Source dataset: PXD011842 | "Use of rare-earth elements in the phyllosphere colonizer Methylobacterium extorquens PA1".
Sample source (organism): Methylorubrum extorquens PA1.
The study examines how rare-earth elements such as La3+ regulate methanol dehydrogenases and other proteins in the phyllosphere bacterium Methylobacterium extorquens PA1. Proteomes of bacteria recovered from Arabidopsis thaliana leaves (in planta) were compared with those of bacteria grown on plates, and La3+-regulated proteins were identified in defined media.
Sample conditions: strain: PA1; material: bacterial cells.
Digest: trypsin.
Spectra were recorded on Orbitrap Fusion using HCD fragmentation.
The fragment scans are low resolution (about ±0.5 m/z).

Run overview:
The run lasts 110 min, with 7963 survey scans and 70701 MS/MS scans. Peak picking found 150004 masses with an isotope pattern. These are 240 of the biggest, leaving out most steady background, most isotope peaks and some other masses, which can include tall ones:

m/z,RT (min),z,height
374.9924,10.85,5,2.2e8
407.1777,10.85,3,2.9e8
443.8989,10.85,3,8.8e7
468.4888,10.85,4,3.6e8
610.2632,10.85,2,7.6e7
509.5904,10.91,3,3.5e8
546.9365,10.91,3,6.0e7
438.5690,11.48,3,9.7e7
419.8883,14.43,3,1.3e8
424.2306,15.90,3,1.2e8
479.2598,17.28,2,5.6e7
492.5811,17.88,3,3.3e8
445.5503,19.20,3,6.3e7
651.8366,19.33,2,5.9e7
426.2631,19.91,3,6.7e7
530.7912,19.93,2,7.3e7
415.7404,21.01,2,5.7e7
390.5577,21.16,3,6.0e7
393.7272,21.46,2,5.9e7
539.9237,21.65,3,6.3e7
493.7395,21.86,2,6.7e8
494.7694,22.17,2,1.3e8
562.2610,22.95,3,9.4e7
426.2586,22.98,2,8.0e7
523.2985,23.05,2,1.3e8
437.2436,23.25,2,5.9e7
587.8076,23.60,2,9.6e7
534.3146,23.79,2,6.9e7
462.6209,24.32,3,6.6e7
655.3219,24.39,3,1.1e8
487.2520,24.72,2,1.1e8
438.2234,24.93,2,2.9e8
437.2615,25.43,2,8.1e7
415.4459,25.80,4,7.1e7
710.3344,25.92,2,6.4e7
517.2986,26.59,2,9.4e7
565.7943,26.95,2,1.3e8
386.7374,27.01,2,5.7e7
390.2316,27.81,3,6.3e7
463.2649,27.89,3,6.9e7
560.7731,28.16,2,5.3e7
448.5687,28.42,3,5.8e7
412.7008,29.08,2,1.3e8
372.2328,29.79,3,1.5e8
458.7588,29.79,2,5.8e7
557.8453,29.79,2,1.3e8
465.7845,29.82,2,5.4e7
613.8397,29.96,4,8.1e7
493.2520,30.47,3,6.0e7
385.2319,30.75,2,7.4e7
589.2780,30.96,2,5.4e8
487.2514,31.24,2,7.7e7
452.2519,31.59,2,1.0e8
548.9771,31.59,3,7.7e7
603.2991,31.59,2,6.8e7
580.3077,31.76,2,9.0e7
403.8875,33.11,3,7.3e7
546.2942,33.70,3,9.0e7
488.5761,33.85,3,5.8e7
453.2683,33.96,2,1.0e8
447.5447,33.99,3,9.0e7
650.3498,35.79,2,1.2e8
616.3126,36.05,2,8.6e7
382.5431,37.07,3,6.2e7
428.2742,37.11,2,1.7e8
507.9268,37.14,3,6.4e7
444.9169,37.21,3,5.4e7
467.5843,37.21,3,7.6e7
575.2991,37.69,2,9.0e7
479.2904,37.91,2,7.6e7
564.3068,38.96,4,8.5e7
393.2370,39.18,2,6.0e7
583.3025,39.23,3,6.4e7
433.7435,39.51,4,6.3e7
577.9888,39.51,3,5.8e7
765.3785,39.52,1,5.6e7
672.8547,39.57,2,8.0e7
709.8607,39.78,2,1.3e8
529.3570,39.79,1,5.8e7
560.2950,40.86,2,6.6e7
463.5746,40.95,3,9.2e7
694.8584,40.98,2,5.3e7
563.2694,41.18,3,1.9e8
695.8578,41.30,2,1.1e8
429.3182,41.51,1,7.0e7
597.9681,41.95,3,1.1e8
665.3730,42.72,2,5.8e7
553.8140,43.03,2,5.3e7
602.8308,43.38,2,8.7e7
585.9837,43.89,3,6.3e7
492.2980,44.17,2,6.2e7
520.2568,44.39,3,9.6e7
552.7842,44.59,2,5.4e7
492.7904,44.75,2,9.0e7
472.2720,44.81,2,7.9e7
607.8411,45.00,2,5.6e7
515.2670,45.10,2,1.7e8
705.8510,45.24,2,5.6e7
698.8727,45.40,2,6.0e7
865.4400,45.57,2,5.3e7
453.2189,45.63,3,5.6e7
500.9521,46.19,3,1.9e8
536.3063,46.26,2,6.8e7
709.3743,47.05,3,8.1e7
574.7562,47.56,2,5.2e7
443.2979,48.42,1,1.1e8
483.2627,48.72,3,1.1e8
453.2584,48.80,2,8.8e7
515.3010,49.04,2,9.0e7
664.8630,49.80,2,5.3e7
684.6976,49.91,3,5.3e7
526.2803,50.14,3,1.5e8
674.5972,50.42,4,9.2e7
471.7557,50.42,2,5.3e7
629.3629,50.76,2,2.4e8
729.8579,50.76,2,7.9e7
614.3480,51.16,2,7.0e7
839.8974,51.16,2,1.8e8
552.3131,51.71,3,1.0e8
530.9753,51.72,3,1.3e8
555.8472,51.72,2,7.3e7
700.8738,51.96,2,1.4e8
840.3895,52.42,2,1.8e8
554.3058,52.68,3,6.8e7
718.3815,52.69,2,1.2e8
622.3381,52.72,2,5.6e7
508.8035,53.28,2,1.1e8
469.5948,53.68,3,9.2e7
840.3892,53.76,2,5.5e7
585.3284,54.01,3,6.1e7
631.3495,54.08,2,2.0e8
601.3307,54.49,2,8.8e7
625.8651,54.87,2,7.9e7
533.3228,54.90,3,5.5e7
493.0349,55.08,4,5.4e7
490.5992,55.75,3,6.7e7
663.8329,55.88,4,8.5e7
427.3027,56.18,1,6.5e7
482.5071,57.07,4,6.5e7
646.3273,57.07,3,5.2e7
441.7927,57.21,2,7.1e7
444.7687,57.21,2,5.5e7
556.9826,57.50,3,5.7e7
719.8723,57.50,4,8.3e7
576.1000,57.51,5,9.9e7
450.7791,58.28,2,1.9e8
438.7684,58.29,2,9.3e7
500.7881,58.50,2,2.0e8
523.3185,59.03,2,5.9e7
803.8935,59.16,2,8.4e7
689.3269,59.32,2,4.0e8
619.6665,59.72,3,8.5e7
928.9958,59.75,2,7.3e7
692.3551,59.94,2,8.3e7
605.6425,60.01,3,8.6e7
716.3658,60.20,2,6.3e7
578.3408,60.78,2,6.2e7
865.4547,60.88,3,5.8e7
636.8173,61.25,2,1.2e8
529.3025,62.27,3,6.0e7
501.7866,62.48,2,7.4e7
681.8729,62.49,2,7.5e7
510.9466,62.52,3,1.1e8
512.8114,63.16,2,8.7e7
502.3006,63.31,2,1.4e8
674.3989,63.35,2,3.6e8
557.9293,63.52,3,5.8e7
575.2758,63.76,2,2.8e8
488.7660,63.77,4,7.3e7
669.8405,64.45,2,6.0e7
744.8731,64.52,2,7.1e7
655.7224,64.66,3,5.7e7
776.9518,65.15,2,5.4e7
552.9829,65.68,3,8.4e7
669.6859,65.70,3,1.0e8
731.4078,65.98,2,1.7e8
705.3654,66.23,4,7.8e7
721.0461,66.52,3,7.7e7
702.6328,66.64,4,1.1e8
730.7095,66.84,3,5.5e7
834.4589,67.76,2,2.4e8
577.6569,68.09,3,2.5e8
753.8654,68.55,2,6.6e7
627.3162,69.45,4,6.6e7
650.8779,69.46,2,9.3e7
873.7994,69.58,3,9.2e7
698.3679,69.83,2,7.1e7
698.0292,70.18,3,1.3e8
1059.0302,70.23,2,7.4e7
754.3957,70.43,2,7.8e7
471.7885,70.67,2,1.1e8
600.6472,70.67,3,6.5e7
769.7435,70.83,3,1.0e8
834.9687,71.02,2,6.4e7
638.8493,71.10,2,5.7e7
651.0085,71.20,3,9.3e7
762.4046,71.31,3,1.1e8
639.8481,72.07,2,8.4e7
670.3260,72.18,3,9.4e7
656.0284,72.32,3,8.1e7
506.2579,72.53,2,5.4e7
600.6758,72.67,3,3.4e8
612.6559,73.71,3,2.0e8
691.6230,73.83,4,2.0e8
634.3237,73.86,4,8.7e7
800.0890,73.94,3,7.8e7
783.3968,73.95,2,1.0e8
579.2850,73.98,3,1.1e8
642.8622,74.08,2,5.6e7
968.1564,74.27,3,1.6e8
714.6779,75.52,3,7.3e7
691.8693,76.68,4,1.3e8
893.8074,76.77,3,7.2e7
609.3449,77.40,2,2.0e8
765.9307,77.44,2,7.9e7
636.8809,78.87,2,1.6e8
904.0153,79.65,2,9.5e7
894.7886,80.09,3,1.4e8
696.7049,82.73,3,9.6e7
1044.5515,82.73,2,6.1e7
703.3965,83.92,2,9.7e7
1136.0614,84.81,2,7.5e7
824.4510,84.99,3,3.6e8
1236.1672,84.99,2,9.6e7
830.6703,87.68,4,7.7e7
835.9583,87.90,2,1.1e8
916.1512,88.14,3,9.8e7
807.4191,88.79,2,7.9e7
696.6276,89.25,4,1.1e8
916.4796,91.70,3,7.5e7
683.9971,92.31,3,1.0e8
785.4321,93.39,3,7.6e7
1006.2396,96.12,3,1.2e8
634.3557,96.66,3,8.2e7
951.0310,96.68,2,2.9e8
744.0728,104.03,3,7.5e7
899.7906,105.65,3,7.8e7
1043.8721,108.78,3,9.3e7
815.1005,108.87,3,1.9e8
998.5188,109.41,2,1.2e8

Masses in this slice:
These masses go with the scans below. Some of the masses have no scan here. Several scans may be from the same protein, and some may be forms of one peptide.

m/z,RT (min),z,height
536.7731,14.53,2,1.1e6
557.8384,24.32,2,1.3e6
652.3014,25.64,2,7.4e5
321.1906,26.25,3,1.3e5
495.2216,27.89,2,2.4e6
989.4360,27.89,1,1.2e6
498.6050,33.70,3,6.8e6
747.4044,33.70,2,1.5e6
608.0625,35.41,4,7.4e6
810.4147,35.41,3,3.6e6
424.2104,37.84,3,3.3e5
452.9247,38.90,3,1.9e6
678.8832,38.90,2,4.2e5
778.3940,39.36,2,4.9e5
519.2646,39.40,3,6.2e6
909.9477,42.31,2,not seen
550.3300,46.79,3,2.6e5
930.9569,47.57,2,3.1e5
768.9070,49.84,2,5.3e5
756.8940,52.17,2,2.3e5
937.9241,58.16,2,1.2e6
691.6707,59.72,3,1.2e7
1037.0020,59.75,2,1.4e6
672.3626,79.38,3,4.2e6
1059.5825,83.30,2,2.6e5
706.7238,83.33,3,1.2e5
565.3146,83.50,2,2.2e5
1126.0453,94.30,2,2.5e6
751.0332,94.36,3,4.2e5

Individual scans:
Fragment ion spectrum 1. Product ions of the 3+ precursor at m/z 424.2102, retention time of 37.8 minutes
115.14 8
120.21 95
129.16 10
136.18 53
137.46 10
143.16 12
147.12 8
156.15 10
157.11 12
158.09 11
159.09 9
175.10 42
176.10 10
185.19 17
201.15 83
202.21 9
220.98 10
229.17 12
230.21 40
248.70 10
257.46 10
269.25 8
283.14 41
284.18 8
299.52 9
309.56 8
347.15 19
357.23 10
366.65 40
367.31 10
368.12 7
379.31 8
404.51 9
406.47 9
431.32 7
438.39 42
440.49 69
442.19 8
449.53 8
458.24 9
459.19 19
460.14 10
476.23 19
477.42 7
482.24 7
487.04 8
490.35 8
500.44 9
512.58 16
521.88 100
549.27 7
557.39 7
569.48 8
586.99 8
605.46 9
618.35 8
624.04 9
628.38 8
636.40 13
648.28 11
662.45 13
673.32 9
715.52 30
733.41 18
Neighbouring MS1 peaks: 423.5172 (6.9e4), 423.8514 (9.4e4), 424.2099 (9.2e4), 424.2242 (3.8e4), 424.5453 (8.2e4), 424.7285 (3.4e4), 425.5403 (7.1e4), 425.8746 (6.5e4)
Peak annotations: y1 +R at 175.10 | y4 +GAR at 459.19 | y4++ at 230.21 | y7++ +TGD at 366.65 | y8++ +F at 440.49 | y9++ +Y at 521.88 | b2 +DL at 229.17 | y4-NH3 at 442.19 | y8-H2O++ at 431.32 | a2 at 201.15 | F immonium at 120.21 | Y immonium at 136.18
Leading candidate: DLYFTGDGARR (confidence 98%)
From: Acetyl-coenzyme A synthetase (acsA, A9W5V0, Methylorubrum extorquens)

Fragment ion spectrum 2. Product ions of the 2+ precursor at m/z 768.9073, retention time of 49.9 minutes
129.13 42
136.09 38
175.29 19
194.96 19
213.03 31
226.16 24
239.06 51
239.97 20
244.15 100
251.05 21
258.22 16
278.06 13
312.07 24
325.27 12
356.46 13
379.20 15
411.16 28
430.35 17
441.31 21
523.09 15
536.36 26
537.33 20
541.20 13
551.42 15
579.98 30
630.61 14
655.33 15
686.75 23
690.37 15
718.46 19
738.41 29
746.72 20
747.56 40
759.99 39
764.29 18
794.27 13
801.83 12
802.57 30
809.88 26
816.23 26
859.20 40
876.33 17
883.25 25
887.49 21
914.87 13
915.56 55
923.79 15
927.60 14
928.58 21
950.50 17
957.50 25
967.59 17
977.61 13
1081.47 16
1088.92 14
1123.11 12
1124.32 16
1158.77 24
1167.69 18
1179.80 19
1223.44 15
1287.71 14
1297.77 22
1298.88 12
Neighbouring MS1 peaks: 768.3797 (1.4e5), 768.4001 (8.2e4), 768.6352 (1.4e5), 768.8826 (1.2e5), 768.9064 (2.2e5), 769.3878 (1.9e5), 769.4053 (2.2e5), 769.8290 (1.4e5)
Peak annotations: nothing assigned
Leading candidate: no reliable match

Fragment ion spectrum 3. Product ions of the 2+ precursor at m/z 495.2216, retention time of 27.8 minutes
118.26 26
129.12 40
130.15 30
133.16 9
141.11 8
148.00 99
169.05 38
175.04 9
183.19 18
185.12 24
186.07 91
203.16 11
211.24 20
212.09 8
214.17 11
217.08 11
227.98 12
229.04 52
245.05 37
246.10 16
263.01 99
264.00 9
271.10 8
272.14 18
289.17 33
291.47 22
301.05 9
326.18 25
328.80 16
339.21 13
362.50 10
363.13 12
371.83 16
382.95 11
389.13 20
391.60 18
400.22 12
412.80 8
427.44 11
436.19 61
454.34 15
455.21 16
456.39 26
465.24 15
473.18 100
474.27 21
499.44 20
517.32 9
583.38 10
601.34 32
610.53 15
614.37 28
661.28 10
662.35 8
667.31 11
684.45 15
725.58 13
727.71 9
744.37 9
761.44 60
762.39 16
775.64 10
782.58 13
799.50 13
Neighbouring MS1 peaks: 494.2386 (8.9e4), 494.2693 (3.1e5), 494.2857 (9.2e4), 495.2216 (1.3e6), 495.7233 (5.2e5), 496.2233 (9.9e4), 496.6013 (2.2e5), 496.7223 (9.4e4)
Peak annotations: y1 +E at 148.00 | y2 +D at 263.01 | y4 +PL at 473.18 | y5 +K at 601.34 | y6 +C[+57.0215] at 761.44 | b2 +[+43.0058]-GQ at 229.04 | b3 +C[+57.0215] at 389.13 | y2-H2O at 245.05 | y4-H2O at 455.21 | y4 isotope at 474.27 | y6 isotope at 762.39
Leading candidate: [+43.0058]-GQC[+57.0215]KPLDE (confidence 90%)
From: Cytochrome c-L (mxaG, A0A2N9AKP1, Methylorubrum extorquens)

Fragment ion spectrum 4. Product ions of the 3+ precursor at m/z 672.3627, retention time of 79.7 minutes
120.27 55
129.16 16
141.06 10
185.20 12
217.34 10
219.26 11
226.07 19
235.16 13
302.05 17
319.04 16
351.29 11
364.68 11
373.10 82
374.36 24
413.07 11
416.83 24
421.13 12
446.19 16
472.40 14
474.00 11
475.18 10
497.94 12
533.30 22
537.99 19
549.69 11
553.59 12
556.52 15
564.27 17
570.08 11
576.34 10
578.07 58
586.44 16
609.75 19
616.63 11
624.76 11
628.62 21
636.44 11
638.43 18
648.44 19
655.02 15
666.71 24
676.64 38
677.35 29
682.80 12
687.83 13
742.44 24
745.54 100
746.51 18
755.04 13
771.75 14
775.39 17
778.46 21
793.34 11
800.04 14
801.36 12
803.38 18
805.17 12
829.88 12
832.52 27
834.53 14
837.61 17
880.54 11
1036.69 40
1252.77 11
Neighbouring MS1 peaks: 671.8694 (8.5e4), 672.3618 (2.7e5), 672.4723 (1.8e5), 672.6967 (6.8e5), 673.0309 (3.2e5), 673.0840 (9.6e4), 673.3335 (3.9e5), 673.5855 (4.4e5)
Peak annotations: y4 at 446.19 | y5 +S at 533.30 | y6 +D at 648.44 | y7 +P at 745.54 | y7++ at 373.10 | y8 +S at 832.52 | y8++ at 416.83 | b7 at 676.64 | b8 +V at 775.39 | b13-H2O at 1252.77 | y10 or b11 at 1036.69 | p-H2O+++ at 666.71 | F immonium at 120.27 | y7 isotope at 746.51
Leading candidate: LGAIHAIVFGGFSPDSLASR (confidence 90%)
From: Acetyl-coenzyme A synthetase (acsA, A9W5V0, Methylorubrum extorquens)

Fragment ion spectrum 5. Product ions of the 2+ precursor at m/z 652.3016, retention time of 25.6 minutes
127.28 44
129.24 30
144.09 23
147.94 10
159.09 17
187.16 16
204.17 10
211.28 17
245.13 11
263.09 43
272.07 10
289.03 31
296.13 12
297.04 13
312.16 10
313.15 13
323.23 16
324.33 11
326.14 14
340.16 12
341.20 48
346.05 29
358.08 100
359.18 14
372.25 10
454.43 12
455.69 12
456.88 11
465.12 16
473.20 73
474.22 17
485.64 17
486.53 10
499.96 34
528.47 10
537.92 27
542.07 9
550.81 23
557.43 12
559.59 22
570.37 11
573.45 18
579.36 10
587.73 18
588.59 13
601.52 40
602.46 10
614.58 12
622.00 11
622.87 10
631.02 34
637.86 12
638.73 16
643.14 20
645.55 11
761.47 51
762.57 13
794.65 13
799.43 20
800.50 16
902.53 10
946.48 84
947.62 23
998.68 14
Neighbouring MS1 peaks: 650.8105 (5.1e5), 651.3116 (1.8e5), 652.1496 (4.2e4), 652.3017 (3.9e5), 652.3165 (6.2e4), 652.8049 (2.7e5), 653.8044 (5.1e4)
Compared with scan 3, the neutral mass is about 314.16 Da heavier. Shared peaks include that scan's y1, y2, y4, y5 and y6.
Peak annotations: y1 +E at 147.94 | y2 +D at 263.09 | y4 +PL at 473.20 | y5 +K at 601.52 | y6 +C[+57.0215] at 761.47 | y8 +GQ at 946.48 | y9++ +K[+43.0058] at 559.59 | b2 +DA at 187.16 | b3 +K[+43.0058] at 358.08 | y2-H2O at 245.13 | b3-H2O at 340.16 | b3-NH3 at 341.20 | a2 at 159.09 | b3 isotope at 359.18 | y4 isotope at 474.22 | y5 isotope at 602.46 | y6 isotope at 762.57 | y8 isotope at 947.62
Leading candidate: DAK[+43.0058]GQC[+57.0215]KPLDE (confidence 75%) / [+43.0058]-DAKGQC[+57.0215]KPLDE (confidence 15%)
From: Cytochrome c-L (mxaG, A0A2N9AKP1, Methylorubrum extorquens)

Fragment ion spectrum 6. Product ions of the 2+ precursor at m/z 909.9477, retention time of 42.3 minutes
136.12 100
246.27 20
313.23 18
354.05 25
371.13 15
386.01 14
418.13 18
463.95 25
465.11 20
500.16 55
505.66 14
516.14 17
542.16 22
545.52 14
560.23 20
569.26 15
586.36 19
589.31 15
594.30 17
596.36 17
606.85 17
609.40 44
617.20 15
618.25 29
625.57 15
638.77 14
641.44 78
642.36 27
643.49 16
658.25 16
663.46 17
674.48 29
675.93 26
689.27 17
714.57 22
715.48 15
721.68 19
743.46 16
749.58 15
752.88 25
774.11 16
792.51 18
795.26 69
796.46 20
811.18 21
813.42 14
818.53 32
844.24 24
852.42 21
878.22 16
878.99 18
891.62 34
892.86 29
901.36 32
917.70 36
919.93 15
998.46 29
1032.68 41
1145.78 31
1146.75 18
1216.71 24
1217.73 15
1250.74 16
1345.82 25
Peak annotations: y8 at 818.53 | y9 +V at 917.70 | y10 +D at 1032.68 | y11 +L at 1145.78 | y13 +EA at 1345.82 | b7 at 674.48 | b6-NH3 at 586.36 | b12 or y12 at 1216.71 | p-H2O++ at 901.36 | y11 isotope at 1146.75
Leading candidate: N[+0.9840]TVTGEALDVSQGKEGGR (confidence 40%)
From: Cytochrome c-L (mxaG, A0A2N9AKP1, Methylorubrum extorquens), if the peptide is right

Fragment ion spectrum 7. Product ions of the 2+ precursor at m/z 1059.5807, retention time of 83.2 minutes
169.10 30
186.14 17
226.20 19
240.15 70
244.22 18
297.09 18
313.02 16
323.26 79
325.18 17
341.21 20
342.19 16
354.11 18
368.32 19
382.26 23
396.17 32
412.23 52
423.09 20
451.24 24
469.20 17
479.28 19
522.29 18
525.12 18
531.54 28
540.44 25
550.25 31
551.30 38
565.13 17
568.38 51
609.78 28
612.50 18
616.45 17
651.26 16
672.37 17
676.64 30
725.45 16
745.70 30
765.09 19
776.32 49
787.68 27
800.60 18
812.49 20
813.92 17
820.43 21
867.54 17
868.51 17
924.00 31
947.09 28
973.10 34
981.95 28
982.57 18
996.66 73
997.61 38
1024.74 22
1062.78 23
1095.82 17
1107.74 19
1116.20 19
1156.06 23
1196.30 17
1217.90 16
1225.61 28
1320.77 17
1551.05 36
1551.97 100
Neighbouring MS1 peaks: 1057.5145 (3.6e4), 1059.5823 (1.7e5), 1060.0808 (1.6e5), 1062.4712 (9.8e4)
Peak annotations: y6 at 616.45 | y10 at 996.66 | y11 +V at 1095.82 | y16 at 1551.05 | y16++ at 776.32 | b4 at 325.18 | b5 +A at 396.17 | b7 +TA at 568.38 | b6-H2O at 479.28 | b7-H2O at 550.25 | a3 at 226.20 | a5 at 368.32 | a7 at 540.44 | a6 or y5-H2O at 469.20 | y10 isotope at 997.61
Leading candidate: GVPAATAPTGAEVPIGLEALAGR (confidence 90%)
From: Heme A synthase (ctaA, A9W350, Methylorubrum extorquens)

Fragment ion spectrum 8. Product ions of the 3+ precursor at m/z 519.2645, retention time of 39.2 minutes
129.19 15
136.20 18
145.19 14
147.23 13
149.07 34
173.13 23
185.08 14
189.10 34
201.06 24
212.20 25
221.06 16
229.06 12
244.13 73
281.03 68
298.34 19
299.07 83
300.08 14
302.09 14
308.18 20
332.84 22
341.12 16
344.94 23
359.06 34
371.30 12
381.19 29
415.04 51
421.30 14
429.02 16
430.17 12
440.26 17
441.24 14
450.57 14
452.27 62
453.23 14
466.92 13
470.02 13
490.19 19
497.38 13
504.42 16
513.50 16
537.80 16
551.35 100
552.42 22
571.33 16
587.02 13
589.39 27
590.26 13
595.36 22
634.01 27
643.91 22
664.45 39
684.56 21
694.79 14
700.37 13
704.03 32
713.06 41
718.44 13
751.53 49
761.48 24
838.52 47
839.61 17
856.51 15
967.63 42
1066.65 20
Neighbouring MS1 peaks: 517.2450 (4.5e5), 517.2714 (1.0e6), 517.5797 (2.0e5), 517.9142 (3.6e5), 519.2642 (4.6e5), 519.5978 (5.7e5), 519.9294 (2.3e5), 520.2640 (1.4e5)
Peak annotations: y1 +K at 147.23 | y2 +P at 244.13 | y3 +H at 381.19 | y4 +A at 452.27 | y5 +V at 551.35 | y6 +L at 664.45 | y6++ at 332.84 | y7 +S at 751.53 | y8 +S at 838.52 | y9 +E at 967.63 | y10 +V at 1066.65 | y12++ +AE at 634.01 | y13++ +T at 684.56 | y14++ +G at 713.06 | b2 +MG at 189.10 | b5 +TAE at 490.19 | b7 +VE at 718.44 | b6-H2O at 571.33 | b7-H2O at 700.37 | b6 or y11-H2O++ at 589.39 | p-H2O+++ at 513.50 | y4 isotope at 453.23 | y5 isotope at 552.42 | y8 isotope at 839.61
Leading candidate: MGTAEVESSLVAHPK (confidence 99%)
From: Acetyl-coenzyme A synthetase (acsA, A9W5V0, Methylorubrum extorquens)

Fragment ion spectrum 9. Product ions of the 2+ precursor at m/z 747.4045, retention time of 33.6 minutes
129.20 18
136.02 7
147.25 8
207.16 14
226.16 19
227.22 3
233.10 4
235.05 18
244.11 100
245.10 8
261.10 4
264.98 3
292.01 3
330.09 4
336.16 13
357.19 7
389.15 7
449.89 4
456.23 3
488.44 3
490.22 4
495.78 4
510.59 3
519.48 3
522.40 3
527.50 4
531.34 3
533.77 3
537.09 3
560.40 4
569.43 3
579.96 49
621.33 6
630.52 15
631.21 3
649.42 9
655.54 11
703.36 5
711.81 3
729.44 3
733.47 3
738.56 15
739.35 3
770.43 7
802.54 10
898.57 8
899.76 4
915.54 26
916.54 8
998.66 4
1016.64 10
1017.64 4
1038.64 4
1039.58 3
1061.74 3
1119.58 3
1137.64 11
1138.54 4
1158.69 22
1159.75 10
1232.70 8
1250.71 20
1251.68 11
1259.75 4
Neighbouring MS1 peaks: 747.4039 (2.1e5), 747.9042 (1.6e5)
Peak annotations: y1 +K at 147.25 | y2 +P at 244.11 | y3 +I at 357.19 | y4 +V at 456.23 | y7 +QGE at 770.43 | y8 +K at 898.57 | y8++ at 449.89 | y9 +Y at 1061.74 | y9++ at 531.34 | y10 +P at 1158.69 | y10++ at 579.96 | y11 +T at 1259.75 | y11++ at 630.52 | b2 +AY at 235.05 | b3 +T at 336.16 | b9 at 1038.64 | b10 +V at 1137.64 | b11 +I at 1250.71 | y1-H2O at 129.20 | y2-H2O at 226.16 | b10-H2O at 1119.58 | b11-H2O at 1232.70 | a2 at 207.16 | p-H2O++ at 738.56 | Y immonium at 136.02 | y8 isotope at 899.76 | b9 isotope at 1039.58 | b10 isotope at 1138.54 | y10 isotope at 1159.75 | b11 isotope at 1251.68
Leading candidate: AYTPYKQGEVIPK (confidence 99%)
From: Cytochrome c-L (mxaG, A0A2N9AKP1, Methylorubrum extorquens)

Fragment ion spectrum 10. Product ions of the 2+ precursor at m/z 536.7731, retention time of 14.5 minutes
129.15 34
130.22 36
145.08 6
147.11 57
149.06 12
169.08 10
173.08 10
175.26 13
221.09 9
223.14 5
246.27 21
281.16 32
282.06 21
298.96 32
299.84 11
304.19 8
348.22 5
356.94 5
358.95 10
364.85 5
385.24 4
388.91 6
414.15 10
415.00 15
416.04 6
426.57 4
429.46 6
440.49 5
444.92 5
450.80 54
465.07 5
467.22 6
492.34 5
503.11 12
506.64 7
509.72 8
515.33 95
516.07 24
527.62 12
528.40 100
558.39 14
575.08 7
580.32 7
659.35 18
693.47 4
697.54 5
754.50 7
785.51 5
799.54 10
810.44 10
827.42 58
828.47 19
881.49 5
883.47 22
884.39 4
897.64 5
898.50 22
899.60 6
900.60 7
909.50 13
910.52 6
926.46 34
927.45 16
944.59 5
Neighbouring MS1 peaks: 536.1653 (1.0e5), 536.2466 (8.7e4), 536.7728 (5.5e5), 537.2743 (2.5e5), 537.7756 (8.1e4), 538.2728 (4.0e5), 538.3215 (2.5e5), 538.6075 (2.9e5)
Peak annotations: y1 +K at 147.11 | y2 +V at 246.27 | y5 +TPA at 515.33 | y9 at 900.60 | y9++ at 450.80 | b1 +[+43.0058]-E at 173.08 | b5 at 558.39 | b6 +T at 659.35 | b8 +PA at 827.42 | b9 +V at 926.46 | y1-H2O at 129.15 | y9-NH3 at 883.47 | b8-NH3 at 810.44 | b9-NH3 at 909.50 | a1 at 145.08 | a9 at 898.50 | p-H2O++ at 527.62 | b8 isotope at 828.47 | y9-NH3 isotope at 884.39 | b9-NH3 isotope at 910.52 | b9 isotope at 927.45
Leading candidate: [+43.0058]-EGGRDTPAVK (confidence 85%)
From: Cytochrome c-L (mxaG, A0A2N9AKP1, Methylorubrum extorquens)

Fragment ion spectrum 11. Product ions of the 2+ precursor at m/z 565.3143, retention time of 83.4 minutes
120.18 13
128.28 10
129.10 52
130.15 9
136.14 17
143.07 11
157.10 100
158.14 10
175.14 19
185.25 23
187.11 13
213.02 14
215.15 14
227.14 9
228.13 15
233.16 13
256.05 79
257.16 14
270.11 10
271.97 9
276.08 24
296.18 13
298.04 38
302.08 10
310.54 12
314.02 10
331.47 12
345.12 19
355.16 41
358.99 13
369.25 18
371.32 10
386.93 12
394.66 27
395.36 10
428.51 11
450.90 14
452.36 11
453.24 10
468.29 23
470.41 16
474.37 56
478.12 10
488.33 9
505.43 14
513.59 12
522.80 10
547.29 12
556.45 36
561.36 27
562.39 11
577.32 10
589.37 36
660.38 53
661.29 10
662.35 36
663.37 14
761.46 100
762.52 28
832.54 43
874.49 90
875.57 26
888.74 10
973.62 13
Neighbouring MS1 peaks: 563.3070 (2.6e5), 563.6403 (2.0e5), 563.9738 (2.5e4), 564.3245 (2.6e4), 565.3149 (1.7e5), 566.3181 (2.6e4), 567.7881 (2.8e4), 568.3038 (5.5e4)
Peak annotations: y1 +R at 175.14 | y3 +GL at 345.12 | y4 +E at 474.37 | y5 +D at 589.37 | y6 +A at 660.38 | y7 +T at 761.46 | y8 +I at 874.49 | y9 +V at 973.62 | b1 +[+43.0058]-L at 157.10 | b2 +V at 256.05 | b3 +I at 369.25 | b4 +T at 470.41 | b4-H2O at 452.36 | a1 at 129.10 | a2 at 228.13 | p-H2O++ at 556.45 | y6 isotope at 661.29 | y7 isotope at 762.52 | y8 isotope at 875.57
Leading candidate: [+43.0058]-LVITADEGLR (confidence 90%)
From: Acetyl-coenzyme A synthetase (acsA, A9W5V0, Methylorubrum extorquens)

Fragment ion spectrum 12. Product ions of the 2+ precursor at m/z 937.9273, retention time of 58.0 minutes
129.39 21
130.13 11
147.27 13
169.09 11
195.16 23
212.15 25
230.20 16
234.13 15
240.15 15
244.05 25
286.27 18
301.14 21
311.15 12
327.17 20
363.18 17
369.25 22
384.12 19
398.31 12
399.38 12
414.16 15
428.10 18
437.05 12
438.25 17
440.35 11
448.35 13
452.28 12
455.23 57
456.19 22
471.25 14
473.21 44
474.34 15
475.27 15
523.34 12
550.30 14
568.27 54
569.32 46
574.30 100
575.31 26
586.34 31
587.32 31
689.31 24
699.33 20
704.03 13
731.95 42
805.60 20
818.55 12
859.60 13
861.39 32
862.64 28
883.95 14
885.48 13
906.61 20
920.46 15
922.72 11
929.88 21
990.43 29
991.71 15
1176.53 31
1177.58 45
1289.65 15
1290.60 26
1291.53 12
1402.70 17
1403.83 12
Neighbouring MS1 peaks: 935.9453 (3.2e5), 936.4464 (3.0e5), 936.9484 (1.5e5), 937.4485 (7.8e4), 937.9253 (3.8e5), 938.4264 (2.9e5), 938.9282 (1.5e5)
Peak annotations: y1 +K at 147.27 | y2 +S at 234.13 | y3 +E at 363.18 | y5 +PN at 574.30 | y6 +D at 689.31 | y8 +GD at 861.39 | y9 +E at 990.43 | y10 +W at 1176.53 | y11 +I at 1289.65 | y12 +I at 1402.70 | b3 +GDQ at 301.14 | b5 +TA at 473.21 | b6 +I at 586.34 | b7 +I at 699.33 | b8 +W at 885.48 | y1-NH3 at 130.13 | b4-H2O at 384.12 | b5-H2O at 455.23 | b6-H2O at 568.27 | b5 isotope at 474.34 | y5 isotope at 575.31 | y12 isotope at 1403.83
Leading candidate: GDQTAIIWEGDDPNESK (confidence 99%)
From: Acetyl-coenzyme A synthetase (acsA, A9W5V0, Methylorubrum extorquens)

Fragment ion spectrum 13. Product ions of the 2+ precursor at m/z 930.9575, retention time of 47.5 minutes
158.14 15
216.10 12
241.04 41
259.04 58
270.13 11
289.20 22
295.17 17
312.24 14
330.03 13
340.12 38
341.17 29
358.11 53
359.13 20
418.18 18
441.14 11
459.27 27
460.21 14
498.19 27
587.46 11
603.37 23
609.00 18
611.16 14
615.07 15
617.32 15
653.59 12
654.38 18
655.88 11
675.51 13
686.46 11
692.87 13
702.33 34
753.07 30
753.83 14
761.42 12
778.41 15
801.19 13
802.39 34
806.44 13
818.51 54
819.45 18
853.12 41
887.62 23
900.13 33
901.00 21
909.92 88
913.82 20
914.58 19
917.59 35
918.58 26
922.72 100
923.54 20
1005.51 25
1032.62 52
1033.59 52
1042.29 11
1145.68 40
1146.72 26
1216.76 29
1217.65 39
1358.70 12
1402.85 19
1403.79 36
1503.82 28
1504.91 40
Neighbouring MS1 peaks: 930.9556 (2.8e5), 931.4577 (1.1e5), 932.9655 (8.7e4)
Peak annotations: y3 +GGR at 289.20 | y4 +E at 418.18 | y6 +GK at 603.37 | y8 +SQ at 818.51 | y9 +V at 917.59 | y10 +D at 1032.62 | y11 +L at 1145.68 | y12 +A at 1216.76 | y12++ at 609.00 | y14 +GE at 1402.85 | y14++ at 702.33 | y15 +T at 1503.82 | y16++ +V at 802.39 | b1 +[+43.0058]-N at 158.14 | b2 +T at 259.04 | b3 +V at 358.11 | b4 +T at 459.27 | a6 at 617.32 | y8 isotope at 819.45 | y9 isotope at 918.58 | y11 isotope at 1146.72
Leading candidate: [+43.0058]-NTVTGEALDVSQGKEGGR (confidence 85%)
From: Cytochrome c-L (mxaG, A0A2N9AKP1, Methylorubrum extorquens)

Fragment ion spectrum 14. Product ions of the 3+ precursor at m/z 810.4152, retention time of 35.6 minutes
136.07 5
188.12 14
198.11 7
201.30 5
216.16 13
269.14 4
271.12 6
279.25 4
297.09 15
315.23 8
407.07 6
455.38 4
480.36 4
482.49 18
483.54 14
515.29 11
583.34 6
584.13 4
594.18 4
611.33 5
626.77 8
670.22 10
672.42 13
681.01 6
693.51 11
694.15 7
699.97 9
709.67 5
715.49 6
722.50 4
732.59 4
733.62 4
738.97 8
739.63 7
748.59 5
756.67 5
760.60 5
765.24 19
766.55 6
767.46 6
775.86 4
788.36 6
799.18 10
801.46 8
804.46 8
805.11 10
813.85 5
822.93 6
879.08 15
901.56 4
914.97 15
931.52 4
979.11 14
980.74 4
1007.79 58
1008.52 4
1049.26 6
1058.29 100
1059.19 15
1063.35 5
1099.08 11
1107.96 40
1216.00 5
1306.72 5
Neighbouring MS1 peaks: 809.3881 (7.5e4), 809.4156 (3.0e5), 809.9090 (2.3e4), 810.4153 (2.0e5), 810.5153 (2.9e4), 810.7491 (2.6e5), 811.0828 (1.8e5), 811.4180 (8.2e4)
Peak annotations: y5 at 515.29 | y14++ at 715.49 | y17++ +LDV at 879.08 | y18++ +A at 914.97 | y19++ +E at 979.11 | y20++ +G at 1007.79 | y21++ +T at 1058.29 | y22++ +V at 1107.96 | y22+++ at 738.97 | b2 +NT at 216.16 | b3 +V at 315.23 | b9 at 901.56 | b20++ at 1008.52 | b2-H2O at 198.11 | b3-H2O at 297.09 | b5-H2O at 455.38 | a2 at 188.12 | y15++ or b15++ at 765.24
Leading candidate: NTVTGEALDVSQGKEGGRDTPAVK (confidence 99%)
From: Cytochrome c-L (mxaG, A0A2N9AKP1, Methylorubrum extorquens)

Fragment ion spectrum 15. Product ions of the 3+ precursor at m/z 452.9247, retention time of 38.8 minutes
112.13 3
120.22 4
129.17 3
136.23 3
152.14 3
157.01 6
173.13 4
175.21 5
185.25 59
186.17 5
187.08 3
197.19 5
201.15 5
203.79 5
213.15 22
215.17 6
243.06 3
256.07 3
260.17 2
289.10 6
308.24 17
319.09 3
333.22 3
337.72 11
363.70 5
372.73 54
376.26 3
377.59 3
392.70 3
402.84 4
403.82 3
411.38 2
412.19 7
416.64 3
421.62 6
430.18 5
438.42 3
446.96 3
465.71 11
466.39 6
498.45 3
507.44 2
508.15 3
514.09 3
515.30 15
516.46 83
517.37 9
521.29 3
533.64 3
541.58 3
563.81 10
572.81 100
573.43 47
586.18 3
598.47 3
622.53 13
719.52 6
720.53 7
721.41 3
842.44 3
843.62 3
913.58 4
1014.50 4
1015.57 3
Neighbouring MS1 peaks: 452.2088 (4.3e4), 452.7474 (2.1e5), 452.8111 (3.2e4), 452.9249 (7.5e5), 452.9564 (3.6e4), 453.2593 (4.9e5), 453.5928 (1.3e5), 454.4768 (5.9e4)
Peak annotations: y1 +R at 175.21 | y3 +GG at 289.10 | y7++ at 372.73 | y8++ +D at 430.18 | y9++ +A at 465.71 | y10++ +T at 516.46 | y11++ +I at 572.81 | y12++ +V at 622.53 | b2 +LV at 213.15 | b5 +ITA at 498.45 | a2 at 185.25 | y6++ or b3-H2O at 308.24 | b11++ or y11-H2O++ at 563.81
Leading candidate: LVITADEGLRGGR (confidence 99%)
From: Acetyl-coenzyme A synthetase (acsA, A9W5V0, Methylorubrum extorquens)

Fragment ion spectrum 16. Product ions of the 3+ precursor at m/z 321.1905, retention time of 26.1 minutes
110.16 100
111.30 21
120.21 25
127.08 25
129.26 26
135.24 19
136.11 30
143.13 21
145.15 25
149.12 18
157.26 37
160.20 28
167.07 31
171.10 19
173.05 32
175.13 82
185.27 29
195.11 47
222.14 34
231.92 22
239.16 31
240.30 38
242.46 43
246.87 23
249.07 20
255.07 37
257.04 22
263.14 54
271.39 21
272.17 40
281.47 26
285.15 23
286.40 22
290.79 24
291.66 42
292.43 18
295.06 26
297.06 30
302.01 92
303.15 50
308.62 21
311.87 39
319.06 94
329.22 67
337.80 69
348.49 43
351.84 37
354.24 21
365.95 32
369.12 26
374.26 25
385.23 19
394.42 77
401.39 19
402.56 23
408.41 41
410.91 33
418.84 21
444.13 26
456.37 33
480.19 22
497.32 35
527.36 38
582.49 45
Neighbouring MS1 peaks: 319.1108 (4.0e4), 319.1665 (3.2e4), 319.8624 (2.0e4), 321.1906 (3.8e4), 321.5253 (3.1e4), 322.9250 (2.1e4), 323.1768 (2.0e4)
Peak annotations: nothing assigned
Leading candidate: not identified

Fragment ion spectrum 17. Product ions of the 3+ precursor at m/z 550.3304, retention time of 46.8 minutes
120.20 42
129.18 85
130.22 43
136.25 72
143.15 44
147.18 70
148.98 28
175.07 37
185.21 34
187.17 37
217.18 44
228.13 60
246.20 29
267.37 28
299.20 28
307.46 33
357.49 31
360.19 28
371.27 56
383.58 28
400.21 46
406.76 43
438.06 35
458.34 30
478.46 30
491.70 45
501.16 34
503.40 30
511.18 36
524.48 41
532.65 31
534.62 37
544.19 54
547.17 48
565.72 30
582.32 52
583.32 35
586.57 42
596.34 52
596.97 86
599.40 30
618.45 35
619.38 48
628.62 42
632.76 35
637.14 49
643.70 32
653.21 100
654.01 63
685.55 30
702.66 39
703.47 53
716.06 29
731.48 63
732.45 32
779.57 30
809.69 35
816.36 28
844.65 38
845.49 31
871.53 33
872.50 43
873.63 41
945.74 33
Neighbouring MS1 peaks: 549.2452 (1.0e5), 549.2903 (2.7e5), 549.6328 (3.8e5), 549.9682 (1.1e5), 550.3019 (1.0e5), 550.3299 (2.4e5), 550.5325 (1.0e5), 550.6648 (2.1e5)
Peak annotations: y1 +K at 147.18 | y2 +V at 246.20 | y4 +IV at 458.34 | y9++ at 511.18 | y11++ +KD at 632.76 | b6++ at 371.27 | b8++ +VD at 478.46 | b9++ +H at 547.17 | b10++ +V at 596.34 | b11++ +I at 653.21 | b12++ +V at 702.66 | y2-H2O at 228.13 | a1 or y1-H2O at 129.18
Leading candidate: RLDKDLVDHVIVVK (confidence 99%)
From: Acetyl-coenzyme A synthetase (acsA, A9W5V0, Methylorubrum extorquens)

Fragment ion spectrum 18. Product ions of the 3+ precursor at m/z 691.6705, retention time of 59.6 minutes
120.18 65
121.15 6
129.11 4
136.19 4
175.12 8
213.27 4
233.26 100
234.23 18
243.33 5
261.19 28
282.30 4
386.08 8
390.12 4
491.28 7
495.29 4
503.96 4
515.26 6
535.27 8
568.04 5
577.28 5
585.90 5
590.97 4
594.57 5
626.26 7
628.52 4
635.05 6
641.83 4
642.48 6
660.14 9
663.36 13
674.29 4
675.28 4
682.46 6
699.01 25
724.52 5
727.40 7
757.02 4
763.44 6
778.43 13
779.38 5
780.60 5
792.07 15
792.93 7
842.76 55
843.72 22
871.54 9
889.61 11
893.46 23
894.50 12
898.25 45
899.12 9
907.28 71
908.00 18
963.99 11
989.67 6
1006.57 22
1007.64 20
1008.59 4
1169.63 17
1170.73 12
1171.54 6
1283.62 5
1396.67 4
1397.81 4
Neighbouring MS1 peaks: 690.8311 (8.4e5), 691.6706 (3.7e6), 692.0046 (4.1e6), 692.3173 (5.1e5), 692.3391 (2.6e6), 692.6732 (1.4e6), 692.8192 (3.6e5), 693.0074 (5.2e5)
Peak annotations: y1 +R at 175.12 | y4 +SC[+57.0215]L at 535.27 | y5 +K at 663.36 | y6 +D at 778.43 | y7 +D at 893.46 | y8 +I at 1006.57 | y8++ at 503.96 | y9 +Y at 1169.63 | y10++ +L at 641.83 | y11 +N at 1396.67 | y11++ at 699.01 | y13++ +GE at 792.07 | y14++ +T at 842.76 | y15++ +E at 907.28 | b2 +FL at 261.19 | b4 +ET at 491.28 | b10++ at 590.97 | y15-H2O++ at 898.25 | a2 at 233.26 | F immonium at 120.18 | Y immonium at 136.19 | y6 isotope at 779.38 | y7 isotope at 894.50 | y9 isotope at 1170.73 | y11 isotope at 1397.81
Leading candidate: FLETGENLYIDDKSC[+57.0215]LR (confidence 99%)
From: Cytochrome c-L (mxaG, A0A2N9AKP1, Methylorubrum extorquens)

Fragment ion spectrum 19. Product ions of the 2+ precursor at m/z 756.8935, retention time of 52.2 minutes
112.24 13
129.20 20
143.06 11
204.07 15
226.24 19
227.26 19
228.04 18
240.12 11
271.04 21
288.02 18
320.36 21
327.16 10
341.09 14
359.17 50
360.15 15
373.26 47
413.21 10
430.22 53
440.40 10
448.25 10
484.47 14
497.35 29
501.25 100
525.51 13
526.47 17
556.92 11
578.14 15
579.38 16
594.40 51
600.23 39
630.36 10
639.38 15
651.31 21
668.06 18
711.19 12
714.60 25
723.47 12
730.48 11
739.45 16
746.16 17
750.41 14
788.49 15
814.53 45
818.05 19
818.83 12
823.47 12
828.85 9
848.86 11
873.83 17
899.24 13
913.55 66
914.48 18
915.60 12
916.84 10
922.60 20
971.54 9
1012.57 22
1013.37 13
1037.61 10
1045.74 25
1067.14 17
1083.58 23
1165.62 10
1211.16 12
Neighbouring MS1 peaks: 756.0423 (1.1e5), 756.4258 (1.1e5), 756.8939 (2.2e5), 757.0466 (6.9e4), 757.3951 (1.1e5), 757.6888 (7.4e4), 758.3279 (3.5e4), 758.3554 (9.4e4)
Peak annotations: y4 at 497.35 | y5 +P at 594.40 | y7 +GY at 814.53 | y8 +V at 913.55 | y9 +V at 1012.57 | y10 +A at 1083.58 | y11++ +A at 578.14 | b1 +[+43.0058]-V at 143.06 | b3 +SE at 359.17 | b4 +A at 430.22 | b5 +A at 501.25 | b6 +V at 600.23 | y1-H2O at 129.20 | y6-H2O at 739.45 | b3-H2O at 341.09 | y8 isotope at 914.48 | y9 isotope at 1013.37
Leading candidate: [+43.0058]-VSEAAVVGYPHNVK (confidence 90%)
From: Acetyl-coenzyme A synthetase (acsA, A9W5V0, Methylorubrum extorquens)

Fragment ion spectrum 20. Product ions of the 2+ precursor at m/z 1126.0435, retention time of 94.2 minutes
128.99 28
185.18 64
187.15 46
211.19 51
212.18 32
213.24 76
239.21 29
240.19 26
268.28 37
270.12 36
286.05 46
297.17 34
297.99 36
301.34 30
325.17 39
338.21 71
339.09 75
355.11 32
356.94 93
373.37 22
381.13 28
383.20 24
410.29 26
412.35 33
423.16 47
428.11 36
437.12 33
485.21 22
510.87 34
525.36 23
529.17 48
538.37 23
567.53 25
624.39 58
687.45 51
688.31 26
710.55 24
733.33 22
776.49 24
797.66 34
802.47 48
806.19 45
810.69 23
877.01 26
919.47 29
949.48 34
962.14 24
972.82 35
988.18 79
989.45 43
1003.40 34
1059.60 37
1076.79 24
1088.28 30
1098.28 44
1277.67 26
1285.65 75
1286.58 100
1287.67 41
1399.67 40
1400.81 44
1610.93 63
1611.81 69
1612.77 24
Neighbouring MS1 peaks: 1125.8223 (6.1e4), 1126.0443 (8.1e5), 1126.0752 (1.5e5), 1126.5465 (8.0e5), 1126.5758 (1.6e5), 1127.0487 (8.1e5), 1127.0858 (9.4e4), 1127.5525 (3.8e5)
Peak annotations: y2 +YR at 338.21 | y4 +WY at 687.45 | y5 +D at 802.47 | y7 +AW at 1059.60 | y9 +PE at 1285.65 | y10 +N at 1399.67 | y18++ at 1076.79 | b2 +VL at 213.24 | b3 +G at 270.12 | b7-H2O at 624.39 | a2 at 185.18 | y4 isotope at 688.31
Leading candidate: VLGSVGEPINPEAWDWYYR (confidence 99%)
From: Acetyl-coenzyme A synthetase (acsA, A9W5V0, Methylorubrum extorquens)

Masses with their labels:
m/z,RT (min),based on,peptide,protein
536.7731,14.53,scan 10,[+43.0058]-EGGRDTPAVK,mxaG
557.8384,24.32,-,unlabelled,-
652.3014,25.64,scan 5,DAK[+43.0058]GQC[+57.0215]KPLDE (site uncertain),mxaG
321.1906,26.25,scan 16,unlabelled,-
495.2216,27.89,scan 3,[+43.0058]-GQC[+57.0215]KPLDE,mxaG
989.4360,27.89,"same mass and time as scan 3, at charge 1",[+43.0058]-GQC[+57.0215]KPLDE,mxaG
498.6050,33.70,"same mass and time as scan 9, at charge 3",AYTPYKQGEVIPK,mxaG
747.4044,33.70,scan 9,AYTPYKQGEVIPK,mxaG
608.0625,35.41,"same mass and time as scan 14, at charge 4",NTVTGEALDVSQGKEGGRDTPAVK,mxaG
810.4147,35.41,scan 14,NTVTGEALDVSQGKEGGRDTPAVK,mxaG
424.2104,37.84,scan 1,DLYFTGDGARR,acsA
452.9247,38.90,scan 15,LVITADEGLRGGR,acsA
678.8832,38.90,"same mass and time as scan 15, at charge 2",LVITADEGLRGGR,acsA
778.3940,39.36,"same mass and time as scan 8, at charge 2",MGTAEVESSLVAHPK,acsA
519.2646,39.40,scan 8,MGTAEVESSLVAHPK,acsA
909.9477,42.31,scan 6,N[+0.9840]TVTGEALDVSQGKEGGR (only a guess),"mxaG, if the peptide is right"
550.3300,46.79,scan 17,RLDKDLVDHVIVVK,acsA
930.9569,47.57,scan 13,[+43.0058]-NTVTGEALDVSQGKEGGR,mxaG
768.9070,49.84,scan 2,unlabelled,-
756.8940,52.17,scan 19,[+43.0058]-VSEAAVVGYPHNVK,acsA
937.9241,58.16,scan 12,GDQTAIIWEGDDPNESK,acsA
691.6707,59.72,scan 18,FLETGENLYIDDKSC[+57.0215]LR,mxaG
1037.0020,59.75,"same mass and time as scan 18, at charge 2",FLETGENLYIDDKSC[+57.0215]LR,mxaG
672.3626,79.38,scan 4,LGAIHAIVFGGFSPDSLASR,acsA
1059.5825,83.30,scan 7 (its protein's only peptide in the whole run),GVPAATAPTGAEVPIGLEALAGR,ctaA (rests on one peptide)
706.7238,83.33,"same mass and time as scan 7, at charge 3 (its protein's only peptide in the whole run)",GVPAATAPTGAEVPIGLEALAGR,ctaA (rests on one peptide)
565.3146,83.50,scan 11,[+43.0058]-LVITADEGLR,acsA
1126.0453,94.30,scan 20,VLGSVGEPINPEAWDWYYR,acsA
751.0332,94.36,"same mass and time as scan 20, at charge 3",VLGSVGEPINPEAWDWYYR,acsA

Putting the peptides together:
- Scans 1, 4, 8, 11, 12, 15, 17, 19 and 20: 9 peptides of Acetyl-coenzyme A synthetase (acsA, A9W5V0, Methylorubrum extorquens). These scans cover residues 89-105, 154-173, 181-193, 207-220, 381-399, 493-503 and 526-554 of its 649 residues.
- Scans 3, 5, 9, 10, 13, 14 and 18: 7 peptides of Cytochrome c-L (mxaG, A0A2N9AKP1, Methylorubrum extorquens). These scans cover residues 47-70, 72-88 and 182-205 of its 205 residues. Scan 6 may belong here too.